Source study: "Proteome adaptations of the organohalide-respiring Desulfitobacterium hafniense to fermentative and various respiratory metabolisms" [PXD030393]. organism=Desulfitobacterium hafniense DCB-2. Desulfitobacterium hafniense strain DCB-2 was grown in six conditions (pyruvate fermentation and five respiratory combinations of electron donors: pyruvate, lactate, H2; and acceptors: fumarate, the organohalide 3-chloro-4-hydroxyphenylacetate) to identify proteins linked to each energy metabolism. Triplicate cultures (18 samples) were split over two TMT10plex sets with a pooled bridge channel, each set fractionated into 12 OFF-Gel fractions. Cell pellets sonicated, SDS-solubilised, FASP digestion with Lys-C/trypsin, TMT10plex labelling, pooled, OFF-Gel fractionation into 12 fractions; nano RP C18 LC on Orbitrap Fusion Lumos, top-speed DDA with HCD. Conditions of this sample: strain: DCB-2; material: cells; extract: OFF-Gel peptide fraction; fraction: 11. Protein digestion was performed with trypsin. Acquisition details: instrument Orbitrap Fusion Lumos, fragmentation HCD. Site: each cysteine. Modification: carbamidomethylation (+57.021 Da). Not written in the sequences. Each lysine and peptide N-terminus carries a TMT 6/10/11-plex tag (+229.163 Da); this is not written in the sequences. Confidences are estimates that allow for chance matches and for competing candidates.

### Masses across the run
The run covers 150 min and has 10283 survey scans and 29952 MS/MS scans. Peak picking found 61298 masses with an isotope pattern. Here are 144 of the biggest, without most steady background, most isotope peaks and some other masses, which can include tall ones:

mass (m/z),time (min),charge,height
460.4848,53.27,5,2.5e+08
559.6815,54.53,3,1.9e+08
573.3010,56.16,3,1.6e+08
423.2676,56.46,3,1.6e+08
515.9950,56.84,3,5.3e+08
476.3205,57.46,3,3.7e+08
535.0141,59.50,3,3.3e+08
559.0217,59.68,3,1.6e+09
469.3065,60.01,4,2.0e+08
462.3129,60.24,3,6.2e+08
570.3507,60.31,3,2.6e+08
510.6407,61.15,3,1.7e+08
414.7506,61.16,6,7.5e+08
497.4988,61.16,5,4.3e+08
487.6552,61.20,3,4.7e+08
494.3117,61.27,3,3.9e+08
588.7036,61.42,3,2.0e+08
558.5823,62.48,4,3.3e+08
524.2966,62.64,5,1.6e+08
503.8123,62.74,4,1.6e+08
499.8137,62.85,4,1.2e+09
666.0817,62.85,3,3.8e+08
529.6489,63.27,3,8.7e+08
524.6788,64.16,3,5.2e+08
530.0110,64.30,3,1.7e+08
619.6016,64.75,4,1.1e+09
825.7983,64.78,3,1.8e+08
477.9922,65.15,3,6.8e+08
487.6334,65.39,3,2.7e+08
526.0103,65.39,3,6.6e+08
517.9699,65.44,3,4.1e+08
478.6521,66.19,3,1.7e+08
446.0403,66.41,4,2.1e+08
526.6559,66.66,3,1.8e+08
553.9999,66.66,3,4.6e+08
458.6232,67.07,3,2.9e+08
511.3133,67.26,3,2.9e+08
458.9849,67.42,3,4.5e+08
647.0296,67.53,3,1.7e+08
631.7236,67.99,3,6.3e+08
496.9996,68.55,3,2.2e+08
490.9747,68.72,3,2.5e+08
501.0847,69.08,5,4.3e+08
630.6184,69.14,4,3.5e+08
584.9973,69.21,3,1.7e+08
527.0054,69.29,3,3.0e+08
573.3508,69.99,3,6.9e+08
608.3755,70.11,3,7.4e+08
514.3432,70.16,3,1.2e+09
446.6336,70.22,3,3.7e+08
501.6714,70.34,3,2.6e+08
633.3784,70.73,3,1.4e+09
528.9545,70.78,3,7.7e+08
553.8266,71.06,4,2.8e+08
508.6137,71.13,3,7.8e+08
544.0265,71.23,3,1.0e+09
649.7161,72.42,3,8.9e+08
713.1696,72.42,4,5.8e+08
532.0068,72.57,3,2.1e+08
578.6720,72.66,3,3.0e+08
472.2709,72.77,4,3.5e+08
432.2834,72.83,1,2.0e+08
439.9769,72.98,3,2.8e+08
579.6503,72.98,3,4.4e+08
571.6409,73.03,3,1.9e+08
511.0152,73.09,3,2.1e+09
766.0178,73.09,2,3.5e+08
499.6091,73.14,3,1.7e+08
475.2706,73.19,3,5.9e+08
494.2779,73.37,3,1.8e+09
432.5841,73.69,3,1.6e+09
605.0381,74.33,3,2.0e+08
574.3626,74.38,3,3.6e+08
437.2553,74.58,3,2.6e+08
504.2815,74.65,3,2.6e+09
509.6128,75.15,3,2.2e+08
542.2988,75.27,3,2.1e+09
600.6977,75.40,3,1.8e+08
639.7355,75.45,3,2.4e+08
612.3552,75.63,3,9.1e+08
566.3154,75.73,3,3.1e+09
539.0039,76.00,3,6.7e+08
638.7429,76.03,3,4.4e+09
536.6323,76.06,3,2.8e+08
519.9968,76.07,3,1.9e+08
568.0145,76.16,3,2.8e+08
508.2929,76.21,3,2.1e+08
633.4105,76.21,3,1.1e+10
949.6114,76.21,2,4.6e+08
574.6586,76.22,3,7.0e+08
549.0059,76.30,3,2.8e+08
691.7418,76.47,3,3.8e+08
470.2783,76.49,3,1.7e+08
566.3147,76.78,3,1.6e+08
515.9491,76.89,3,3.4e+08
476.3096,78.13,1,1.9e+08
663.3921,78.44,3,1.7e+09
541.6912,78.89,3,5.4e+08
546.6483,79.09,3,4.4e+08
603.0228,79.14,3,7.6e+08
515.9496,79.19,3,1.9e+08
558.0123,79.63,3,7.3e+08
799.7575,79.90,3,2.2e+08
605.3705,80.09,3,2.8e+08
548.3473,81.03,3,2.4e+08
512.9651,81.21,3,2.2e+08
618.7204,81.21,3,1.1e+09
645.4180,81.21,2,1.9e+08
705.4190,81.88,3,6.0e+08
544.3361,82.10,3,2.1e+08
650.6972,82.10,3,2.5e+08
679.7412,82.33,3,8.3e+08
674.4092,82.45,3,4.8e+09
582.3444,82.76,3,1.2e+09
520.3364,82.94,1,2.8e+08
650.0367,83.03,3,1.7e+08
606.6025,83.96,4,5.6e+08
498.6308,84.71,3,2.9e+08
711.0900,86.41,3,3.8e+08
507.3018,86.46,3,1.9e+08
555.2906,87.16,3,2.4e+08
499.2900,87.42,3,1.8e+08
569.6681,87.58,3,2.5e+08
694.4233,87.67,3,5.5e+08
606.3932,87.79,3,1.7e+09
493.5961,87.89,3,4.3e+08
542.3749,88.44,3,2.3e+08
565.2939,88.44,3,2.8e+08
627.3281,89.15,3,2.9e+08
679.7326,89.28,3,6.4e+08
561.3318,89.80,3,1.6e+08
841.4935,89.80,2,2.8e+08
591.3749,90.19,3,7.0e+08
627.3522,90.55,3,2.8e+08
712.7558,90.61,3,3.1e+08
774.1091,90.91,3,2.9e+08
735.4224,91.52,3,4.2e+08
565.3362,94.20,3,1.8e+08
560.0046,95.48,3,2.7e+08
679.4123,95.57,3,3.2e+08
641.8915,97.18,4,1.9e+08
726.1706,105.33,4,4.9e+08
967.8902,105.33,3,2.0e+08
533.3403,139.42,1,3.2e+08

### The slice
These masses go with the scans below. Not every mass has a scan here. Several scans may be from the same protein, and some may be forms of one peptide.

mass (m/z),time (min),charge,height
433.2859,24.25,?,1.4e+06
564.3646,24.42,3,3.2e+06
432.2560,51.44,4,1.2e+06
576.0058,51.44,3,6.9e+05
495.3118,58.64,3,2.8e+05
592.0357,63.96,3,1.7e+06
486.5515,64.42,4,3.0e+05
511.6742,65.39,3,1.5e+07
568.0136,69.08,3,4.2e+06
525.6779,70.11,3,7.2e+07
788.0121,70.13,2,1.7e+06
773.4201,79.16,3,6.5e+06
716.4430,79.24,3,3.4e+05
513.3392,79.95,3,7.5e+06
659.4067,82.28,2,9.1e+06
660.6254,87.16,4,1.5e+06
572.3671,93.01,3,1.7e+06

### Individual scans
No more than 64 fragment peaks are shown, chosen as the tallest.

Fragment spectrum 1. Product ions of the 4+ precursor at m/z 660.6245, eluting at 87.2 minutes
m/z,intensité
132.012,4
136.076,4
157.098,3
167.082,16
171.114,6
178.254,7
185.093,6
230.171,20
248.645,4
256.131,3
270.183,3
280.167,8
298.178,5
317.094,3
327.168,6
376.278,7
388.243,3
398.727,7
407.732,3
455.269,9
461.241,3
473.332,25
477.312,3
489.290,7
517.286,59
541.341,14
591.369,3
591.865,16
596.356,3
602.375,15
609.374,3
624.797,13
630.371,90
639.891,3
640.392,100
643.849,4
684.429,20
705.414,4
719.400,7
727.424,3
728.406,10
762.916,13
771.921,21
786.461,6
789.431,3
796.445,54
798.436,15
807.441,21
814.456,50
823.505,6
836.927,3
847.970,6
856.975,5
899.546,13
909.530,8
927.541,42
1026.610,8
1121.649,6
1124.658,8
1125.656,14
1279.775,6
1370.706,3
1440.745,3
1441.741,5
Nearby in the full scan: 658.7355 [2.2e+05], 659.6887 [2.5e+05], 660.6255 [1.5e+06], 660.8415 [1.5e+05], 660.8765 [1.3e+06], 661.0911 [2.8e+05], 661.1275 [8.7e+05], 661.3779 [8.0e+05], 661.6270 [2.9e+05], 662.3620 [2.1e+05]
Candidate sequences:
#1 GTEIPSLVASCP(ox)TGAIRPNPK - uncertain, 40%
#2 none of these - uncertain, 60%
Fragment matches:
m/z 376.278: y1
m/z 473.332: y2
m/z 684.429: y4
m/z 477.312: y6++
m/z 541.341: y8++
m/z 591.865: y9++
m/z 728.406: y11++
m/z 771.921: y12++
m/z 807.441: y13++
m/z 856.975: y14++
m/z 388.243: b2
m/z 517.286: b3
m/z 630.371: b4
m/z 727.424: b5
m/z 814.456: b6
m/z 927.541: b7
m/z 1026.610: b8
m/z 823.505: y5-NH3
m/z 719.400: y11-H2O++
m/z 762.916: y12-H2O++
m/z 798.436: y13-H2O++
m/z 847.970: y14-H2O++
m/z 796.445: b6-H2O
m/z 909.530: b7-H2O
m/z 489.290: a3
m/z 602.375: a4
m/z 786.461: a6
m/z 899.546: a7
m/z 157.098: internal PS-CO
m/z 167.082: internal PS-H2O
m/z 171.114: internal VA
m/z 185.093: internal PS
m/z 280.167: internal IPS-H2O
m/z 298.178: internal IPS
m/z 230.171: whole tag

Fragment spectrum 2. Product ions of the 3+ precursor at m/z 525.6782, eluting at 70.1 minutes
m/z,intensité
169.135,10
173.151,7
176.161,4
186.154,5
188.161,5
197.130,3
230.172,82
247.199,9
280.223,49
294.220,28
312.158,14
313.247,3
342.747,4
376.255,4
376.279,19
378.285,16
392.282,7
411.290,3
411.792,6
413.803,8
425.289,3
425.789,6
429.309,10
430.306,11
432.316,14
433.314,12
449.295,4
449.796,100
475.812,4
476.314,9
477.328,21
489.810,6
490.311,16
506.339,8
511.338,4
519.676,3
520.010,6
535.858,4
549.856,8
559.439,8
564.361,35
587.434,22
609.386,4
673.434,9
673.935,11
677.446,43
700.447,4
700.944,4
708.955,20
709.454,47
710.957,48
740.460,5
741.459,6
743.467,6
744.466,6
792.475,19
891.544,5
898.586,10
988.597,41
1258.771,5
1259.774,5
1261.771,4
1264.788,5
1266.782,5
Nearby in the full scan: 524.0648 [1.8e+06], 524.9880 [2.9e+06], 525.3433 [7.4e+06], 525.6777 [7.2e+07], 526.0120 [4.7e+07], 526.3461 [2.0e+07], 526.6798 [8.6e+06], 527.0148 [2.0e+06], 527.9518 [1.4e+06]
Candidate sequences:
#1 KPVDLSTK - secure, 99%
Fragment matches:
m/z 376.279: y1
m/z 477.328: y2
m/z 564.361: y3
m/z 677.446: y4
m/z 792.475: y5
m/z 891.544: y6
m/z 988.597: y7
m/z 587.434: b1
m/z 294.220: b1++
m/z 342.747: b2++
m/z 392.282: b3++
m/z 898.586: b4
m/z 449.796: b4++
m/z 506.339: b5++
m/z 549.856: b6++
m/z 559.439: a1
m/z 519.676: precursor-H2O+++
m/z 169.135: internal PV-CO
m/z 197.130: internal PV
m/z 312.158: internal PVD
m/z 230.172: whole tag

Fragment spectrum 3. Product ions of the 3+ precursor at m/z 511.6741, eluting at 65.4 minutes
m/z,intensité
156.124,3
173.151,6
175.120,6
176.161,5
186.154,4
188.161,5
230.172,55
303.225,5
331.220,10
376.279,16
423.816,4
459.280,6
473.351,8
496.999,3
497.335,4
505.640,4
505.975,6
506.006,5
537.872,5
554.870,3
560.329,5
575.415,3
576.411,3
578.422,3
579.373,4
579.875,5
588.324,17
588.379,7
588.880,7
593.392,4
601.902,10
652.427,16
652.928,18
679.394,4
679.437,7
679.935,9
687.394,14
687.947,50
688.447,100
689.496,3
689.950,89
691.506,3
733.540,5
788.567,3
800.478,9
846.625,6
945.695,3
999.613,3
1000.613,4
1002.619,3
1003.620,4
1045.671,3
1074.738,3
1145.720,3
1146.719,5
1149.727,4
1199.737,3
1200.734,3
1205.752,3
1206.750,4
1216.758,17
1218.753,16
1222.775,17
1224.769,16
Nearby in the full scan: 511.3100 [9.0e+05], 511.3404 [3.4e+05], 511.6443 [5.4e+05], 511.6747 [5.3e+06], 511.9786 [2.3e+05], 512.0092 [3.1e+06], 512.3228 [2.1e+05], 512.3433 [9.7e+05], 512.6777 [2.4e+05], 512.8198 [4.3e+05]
Candidate sequences:
#1 TQEVLKK - secure, 99%
Fragment matches:
m/z 376.279: y1
m/z 733.540: y2
m/z 846.625: y3
m/z 423.816: y3++
m/z 945.695: y4
m/z 473.351: y4++
m/z 1074.738: y5
m/z 537.872: y5++
m/z 601.902: y6++
m/z 331.220: b1
m/z 459.280: b2
m/z 588.324: b3
m/z 687.394: b4
m/z 800.478: b5
m/z 579.373: b6++
m/z 593.392: y6-NH3++
m/z 303.225: a1
m/z 560.329: a3
m/z 230.172: whole tag
m/z 579.875: b6++ isotope

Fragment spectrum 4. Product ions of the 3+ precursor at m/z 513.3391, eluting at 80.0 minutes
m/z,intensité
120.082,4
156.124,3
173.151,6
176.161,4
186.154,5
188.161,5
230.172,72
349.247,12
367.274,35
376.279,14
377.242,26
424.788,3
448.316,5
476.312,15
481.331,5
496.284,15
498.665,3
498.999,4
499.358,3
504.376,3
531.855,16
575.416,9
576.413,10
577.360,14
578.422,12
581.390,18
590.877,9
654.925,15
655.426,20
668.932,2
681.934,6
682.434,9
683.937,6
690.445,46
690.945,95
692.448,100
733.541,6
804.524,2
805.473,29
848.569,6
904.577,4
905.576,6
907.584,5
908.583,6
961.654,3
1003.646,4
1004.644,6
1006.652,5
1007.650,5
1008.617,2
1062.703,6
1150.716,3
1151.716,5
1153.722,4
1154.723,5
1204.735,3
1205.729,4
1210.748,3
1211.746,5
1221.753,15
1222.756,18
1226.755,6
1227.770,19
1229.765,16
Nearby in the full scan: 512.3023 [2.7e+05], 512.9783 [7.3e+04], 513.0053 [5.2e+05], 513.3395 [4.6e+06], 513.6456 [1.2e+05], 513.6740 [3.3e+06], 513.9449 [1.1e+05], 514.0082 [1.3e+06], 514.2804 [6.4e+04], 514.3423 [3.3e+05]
Candidate sequences:
#1 FVTIDKK - secure, 99%
Fragment matches:
m/z 376.279: y1
m/z 733.541: y2
m/z 367.274: y2++
m/z 848.569: y3
m/z 424.788: y3++
m/z 961.654: y4
m/z 481.331: y4++
m/z 1062.703: y5
m/z 531.855: y5++
m/z 581.390: y6++
m/z 377.242: b1
m/z 476.312: b2
m/z 577.360: b3
m/z 690.445: b4
m/z 805.473: b5
m/z 349.247: a1
m/z 448.316: a2
m/z 120.082: F immonium
m/z 230.172: whole tag

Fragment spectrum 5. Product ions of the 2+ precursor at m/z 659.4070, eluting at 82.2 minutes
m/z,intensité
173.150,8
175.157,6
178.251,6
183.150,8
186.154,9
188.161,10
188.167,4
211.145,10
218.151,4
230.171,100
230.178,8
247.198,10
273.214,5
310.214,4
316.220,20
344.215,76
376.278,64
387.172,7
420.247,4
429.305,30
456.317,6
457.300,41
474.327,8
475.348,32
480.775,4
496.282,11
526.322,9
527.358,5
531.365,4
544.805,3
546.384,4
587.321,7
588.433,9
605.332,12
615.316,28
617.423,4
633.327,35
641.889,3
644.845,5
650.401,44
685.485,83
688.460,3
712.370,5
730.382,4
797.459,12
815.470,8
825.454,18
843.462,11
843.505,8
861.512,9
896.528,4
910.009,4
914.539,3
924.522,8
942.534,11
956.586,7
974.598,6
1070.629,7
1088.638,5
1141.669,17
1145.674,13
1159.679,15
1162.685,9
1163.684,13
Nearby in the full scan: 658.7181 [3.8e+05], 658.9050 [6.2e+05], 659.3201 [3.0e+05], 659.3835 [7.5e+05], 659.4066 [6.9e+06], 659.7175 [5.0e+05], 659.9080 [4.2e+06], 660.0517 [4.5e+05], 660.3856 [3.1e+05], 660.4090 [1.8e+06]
Candidate sequences:
#1 NLCP(ox)LVK - uncertain, 45%
#2 none of these - uncertain, 55%
Fragment matches:
m/z 376.278: y1
m/z 475.348: y2
m/z 588.433: y3
m/z 861.512: y5
m/z 974.598: y6
m/z 344.215: b1
m/z 457.300: b2
m/z 730.382: b4
m/z 843.462: b5
m/z 942.534: b6
m/z 712.370: b4-H2O
m/z 825.454: b5-H2O
m/z 924.522: b6-H2O
m/z 316.220: a1
m/z 429.305: a2
m/z 815.470: a5
m/z 914.539: a6
m/z 650.401: precursor-H2O++
m/z 387.172: internal LCP(ox)
m/z 230.171: whole tag

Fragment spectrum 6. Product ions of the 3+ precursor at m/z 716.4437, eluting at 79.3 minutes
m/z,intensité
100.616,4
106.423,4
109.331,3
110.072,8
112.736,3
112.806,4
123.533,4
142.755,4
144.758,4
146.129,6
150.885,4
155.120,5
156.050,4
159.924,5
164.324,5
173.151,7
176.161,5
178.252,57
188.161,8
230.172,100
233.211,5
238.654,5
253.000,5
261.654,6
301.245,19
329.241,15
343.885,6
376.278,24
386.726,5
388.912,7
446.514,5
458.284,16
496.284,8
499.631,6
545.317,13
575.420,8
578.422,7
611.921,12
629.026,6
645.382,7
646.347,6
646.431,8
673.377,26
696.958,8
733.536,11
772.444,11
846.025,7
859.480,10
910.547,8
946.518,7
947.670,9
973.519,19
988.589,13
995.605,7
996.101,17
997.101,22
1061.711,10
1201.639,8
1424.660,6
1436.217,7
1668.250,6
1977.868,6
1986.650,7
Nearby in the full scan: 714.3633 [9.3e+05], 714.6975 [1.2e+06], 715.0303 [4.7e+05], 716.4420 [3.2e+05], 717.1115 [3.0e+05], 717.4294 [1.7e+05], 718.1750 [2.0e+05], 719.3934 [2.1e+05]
Candidate sequences:
#1 VESQVSNLNTLKK - secure, 99%
Fragment matches:
m/z 376.278: y1
m/z 733.536: y2
m/z 947.670: y4
m/z 1061.711: y5
m/z 329.241: b1
m/z 458.284: b2
m/z 545.317: b3
m/z 673.377: b4
m/z 772.444: b5
m/z 859.480: b6
m/z 973.519: b7
m/z 301.245: a1
m/z 645.382: a4
m/z 230.172: whole tag

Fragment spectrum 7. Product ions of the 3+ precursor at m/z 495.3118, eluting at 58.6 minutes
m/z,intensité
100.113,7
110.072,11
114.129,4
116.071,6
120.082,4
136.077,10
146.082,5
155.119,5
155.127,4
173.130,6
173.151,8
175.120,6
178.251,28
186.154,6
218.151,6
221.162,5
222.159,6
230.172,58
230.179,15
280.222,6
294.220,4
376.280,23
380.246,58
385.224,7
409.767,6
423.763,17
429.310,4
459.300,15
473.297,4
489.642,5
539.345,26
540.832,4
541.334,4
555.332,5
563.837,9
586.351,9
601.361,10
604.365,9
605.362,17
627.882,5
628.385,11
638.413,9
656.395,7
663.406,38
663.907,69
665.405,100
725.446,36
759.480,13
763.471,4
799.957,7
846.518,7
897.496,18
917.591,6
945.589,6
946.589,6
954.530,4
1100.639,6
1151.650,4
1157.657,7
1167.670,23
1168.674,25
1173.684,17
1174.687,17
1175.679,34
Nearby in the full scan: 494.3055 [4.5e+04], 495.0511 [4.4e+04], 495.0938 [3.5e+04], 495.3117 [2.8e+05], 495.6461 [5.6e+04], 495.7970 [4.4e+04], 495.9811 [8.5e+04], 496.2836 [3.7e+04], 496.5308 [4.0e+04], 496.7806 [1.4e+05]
Candidate sequences:
#1 KGDSVYK - probable, 95%
Fragment matches:
m/z 376.280: y1
m/z 539.345: y2
m/z 638.413: y3
m/z 725.446: y4
m/z 897.496: y6
m/z 294.220: b1++
m/z 759.480: b3
m/z 380.246: b3++
m/z 846.518: b4
m/z 423.763: b4++
m/z 945.589: b5
m/z 473.297: b5++
m/z 917.591: a5
m/z 489.642: precursor-NH3+++
m/z 136.077: Y immonium
m/z 230.172: whole tag
m/z 946.589: b5 isotope

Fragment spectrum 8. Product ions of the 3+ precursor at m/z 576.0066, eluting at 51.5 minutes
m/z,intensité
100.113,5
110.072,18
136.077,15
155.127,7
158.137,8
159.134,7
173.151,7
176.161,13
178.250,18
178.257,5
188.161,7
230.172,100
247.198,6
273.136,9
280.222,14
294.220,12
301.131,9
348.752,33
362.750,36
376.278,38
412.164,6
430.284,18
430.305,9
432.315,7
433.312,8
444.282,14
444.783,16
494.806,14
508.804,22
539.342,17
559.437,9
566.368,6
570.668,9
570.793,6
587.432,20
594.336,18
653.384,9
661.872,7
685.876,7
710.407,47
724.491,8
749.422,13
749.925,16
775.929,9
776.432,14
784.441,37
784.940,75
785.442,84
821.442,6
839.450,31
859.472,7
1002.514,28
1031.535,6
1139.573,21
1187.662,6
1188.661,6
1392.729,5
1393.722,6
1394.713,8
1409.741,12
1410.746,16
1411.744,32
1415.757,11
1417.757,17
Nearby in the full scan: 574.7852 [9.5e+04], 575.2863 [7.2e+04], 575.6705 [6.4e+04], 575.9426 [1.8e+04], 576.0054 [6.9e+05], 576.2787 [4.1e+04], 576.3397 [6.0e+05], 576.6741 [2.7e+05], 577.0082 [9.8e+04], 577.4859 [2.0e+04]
Candidate sequences:
#1 KHYEGNYK - secure, 99%
Fragment matches:
m/z 376.278: y1
m/z 539.342: y2
m/z 653.384: y3
m/z 710.407: y4
m/z 839.450: y5
m/z 1002.514: y6
m/z 1139.573: y7
m/z 587.432: b1
m/z 294.220: b1++
m/z 724.491: b2
m/z 362.750: b2++
m/z 444.282: b3++
m/z 508.804: b4++
m/z 1187.662: b6
m/z 594.336: b6++
m/z 821.442: y5-H2O
m/z 559.437: a1
m/z 110.072: H immonium
m/z 136.077: Y immonium
m/z 230.172: whole tag
m/z 444.783: b3++ isotope
m/z 1188.661: b6 isotope

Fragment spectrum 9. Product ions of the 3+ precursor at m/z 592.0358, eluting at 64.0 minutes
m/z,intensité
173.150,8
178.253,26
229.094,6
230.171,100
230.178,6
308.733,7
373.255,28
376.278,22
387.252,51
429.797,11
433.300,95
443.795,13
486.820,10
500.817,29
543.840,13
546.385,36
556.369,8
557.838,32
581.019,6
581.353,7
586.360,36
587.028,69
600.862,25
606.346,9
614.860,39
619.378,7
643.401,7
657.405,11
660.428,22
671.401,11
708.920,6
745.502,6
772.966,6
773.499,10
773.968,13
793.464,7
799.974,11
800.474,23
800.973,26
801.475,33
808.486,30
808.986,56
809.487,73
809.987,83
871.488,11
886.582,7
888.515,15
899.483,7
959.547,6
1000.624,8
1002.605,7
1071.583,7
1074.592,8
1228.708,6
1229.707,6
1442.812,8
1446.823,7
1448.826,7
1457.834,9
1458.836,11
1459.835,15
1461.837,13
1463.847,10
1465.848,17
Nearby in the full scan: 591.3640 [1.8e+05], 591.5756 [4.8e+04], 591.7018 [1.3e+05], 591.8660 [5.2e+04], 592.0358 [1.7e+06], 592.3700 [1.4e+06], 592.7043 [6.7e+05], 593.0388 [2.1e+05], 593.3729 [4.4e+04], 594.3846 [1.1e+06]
Candidate sequences:
#1 GKEINNNLGK - secure, 99%
Fragment matches:
m/z 376.278: y1
m/z 433.300: y2
m/z 546.385: y3
m/z 660.428: y4
m/z 888.515: y6
m/z 773.499: b3
m/z 387.252: b3++
m/z 886.582: b4
m/z 443.795: b4++
m/z 1000.624: b5
m/z 500.817: b5++
m/z 557.838: b6++
m/z 1228.708: b7
m/z 614.860: b7++
m/z 671.401: b8++
m/z 643.401: y4-NH3
m/z 871.488: y6-NH3
m/z 606.346: b7-NH3++
m/z 745.502: a3
m/z 586.360: precursor-NH3+++
m/z 230.171: whole tag
m/z 1229.707: b7 isotope

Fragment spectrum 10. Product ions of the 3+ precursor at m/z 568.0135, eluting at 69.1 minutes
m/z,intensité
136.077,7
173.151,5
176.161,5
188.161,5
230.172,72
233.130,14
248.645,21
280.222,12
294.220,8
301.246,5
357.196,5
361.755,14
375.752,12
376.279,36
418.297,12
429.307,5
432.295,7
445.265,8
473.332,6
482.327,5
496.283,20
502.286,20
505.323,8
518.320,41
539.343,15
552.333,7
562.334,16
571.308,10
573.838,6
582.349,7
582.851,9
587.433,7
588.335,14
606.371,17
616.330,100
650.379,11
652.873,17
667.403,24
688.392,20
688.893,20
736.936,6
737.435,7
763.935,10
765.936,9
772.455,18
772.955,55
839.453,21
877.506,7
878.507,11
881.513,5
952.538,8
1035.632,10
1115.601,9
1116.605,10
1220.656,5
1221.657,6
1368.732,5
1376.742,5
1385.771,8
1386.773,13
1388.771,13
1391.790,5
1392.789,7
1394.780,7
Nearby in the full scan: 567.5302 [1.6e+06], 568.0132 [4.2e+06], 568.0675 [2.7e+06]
Candidate sequences:
#1 KYLGDQYK - secure, 99%
Fragment matches:
m/z 376.279: y1
m/z 539.343: y2
m/z 667.403: y3
m/z 839.453: y5
m/z 952.538: y6
m/z 1115.601: y7
m/z 587.433: b1
m/z 294.220: b1++
m/z 375.752: b2++
m/z 432.295: b3++
m/z 1035.632: b5
m/z 518.320: b5++
m/z 582.349: b6++
m/z 650.379: y3-NH3
m/z 573.838: b6-NH3++
m/z 562.334: precursor-NH3+++
m/z 136.077: Y immonium
m/z 230.172: whole tag
m/z 582.851: b6++ isotope
m/z 1116.605: y7 isotope

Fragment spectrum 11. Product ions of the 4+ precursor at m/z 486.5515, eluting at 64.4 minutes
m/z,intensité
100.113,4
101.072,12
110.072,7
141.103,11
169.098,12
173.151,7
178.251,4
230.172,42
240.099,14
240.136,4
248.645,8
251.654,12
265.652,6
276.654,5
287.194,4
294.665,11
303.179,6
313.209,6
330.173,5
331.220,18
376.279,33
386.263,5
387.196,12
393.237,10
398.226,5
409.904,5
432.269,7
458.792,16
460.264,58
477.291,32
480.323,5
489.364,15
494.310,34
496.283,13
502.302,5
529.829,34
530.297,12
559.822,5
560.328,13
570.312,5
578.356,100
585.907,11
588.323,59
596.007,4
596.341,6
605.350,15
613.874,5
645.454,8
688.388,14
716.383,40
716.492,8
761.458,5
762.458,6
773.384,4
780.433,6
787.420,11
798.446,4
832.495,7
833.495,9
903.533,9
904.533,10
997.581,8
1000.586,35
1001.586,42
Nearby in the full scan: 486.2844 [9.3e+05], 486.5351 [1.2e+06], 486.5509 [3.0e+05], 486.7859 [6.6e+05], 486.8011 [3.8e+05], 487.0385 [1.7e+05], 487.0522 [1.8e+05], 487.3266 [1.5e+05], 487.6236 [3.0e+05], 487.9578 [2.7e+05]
Candidate sequences:
#1 YHENPKAGVLK - secure, 99%
Fragment matches:
m/z 376.279: y1
m/z 489.364: y2
m/z 645.454: y4
m/z 716.492: y5
m/z 585.907: y7++
m/z 393.237: b1
m/z 530.297: b2
m/z 265.652: b2++
m/z 330.173: b3++
m/z 773.384: b4
m/z 387.196: b4++
m/z 409.904: b6+++
m/z 605.350: b6-H2O++
m/z 502.302: a2
m/z 110.072: H immonium
m/z 230.172: whole tag

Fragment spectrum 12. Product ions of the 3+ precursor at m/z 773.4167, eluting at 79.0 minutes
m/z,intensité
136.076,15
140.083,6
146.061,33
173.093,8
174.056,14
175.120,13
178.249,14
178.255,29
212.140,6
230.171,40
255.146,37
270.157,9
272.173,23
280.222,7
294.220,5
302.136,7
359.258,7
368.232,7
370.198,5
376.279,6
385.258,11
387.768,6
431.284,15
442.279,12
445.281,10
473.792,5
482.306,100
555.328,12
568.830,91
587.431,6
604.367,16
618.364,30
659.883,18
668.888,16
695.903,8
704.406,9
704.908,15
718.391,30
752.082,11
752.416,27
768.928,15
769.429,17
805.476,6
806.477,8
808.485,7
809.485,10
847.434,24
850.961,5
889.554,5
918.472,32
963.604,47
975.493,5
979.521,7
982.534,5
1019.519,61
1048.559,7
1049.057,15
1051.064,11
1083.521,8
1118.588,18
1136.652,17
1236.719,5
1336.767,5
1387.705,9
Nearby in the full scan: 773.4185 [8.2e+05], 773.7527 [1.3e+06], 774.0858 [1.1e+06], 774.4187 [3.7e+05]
Candidate sequences:
#1 KGTGSGW(kyn)VTAEYSM(ox)LPR - probable, 90%
Fragment matches:
m/z 175.120: y1
m/z 272.173: y2
m/z 385.258: y3
m/z 1083.521: y9
m/z 587.431: b1
m/z 294.220: b1++
m/z 889.554: b5
m/z 445.281: b5++
m/z 473.792: b6++
m/z 1136.652: b7
m/z 568.830: b7++
m/z 618.364: b8++
m/z 1336.767: b9
m/z 668.888: b9++
m/z 704.406: b10++
m/z 768.928: b11++
m/z 255.146: y2-NH3
m/z 368.232: y3-NH3
m/z 555.328: y5-CH4SO
m/z 718.391: y6-CH4SO
m/z 847.434: y7-CH4SO
m/z 918.472: y8-CH4SO
m/z 1019.519: y9-CH4SO
m/z 1118.588: y10-CH4SO
m/z 659.883: b9-H2O++
m/z 752.082: precursor-CH4SO+++
m/z 302.136: internal TAE
m/z 136.076: Y immonium
m/z 230.171: whole tag
m/z 704.908: b10++ isotope
m/z 752.416: precursor-CH4SO+++ isotope
m/z 769.429: b11++ isotope

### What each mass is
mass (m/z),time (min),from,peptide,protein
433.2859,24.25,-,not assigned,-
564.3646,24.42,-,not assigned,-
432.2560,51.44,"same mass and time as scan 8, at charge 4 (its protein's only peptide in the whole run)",KHYEGNYK,DNA-directed DNA polymerase (B8FY25) (rests on one peptide)
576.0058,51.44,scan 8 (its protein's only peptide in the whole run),KHYEGNYK,DNA-directed DNA polymerase (B8FY25) (rests on one peptide)
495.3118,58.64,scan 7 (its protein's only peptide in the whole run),KGDSVYK,Peptidoglycan-binding LysM (B8FXD2) (rests on one peptide)
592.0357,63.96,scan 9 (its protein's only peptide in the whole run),GKEINNNLGK,Asp23/Gls24 family envelope stress response protein (B8FS66) (rests on one peptide)
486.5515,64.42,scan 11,YHENPKAGVLK,"Sulfite reductase, dissimilatory-type beta subunit (B8G0Q2)"
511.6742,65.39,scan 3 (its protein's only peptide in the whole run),TQEVLKK,ResB family protein (B8G2M6) (rests on one peptide)
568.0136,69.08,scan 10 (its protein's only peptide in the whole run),KYLGDQYK,arsC (rests on one peptide)
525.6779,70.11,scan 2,KPVDLSTK,DEAD/DEAH box helicase domain protein (B8FV51)
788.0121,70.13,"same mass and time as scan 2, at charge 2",KPVDLSTK,DEAD/DEAH box helicase domain protein (B8FV51)
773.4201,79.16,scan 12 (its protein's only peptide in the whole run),KGTGSGW(kyn)VTAEYSM(ox)LPR,rph (rests on one peptide)
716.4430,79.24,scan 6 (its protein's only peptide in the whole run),VESQVSNLNTLKK,"Transcriptional regulator, LysR family (B8FRG0) (rests on one peptide)"
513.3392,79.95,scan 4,FVTIDKK,DEAD/DEAH box helicase domain protein (B8FV51)
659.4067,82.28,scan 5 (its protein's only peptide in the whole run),NLCP(ox)LVK (only a guess),"2-hydroxyglutaryl-CoA dehydratase D-component (B8FSD9), if the peptide is right (rests on one peptide)"
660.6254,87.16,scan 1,GTEIPSLVASCP(ox)TGAIRPNPK (only a guess),"Sulfite reductase, dissimilatory-type beta subunit (B8G0Q2), if the peptide is right"
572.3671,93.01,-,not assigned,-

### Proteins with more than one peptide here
- Scans 2 and 4: 2 peptides of DEAD/DEAH box helicase domain protein (Dhaf_0631, B8FV51). These scans cover residues 697-704 and 1332-1338 of its 1740 residues.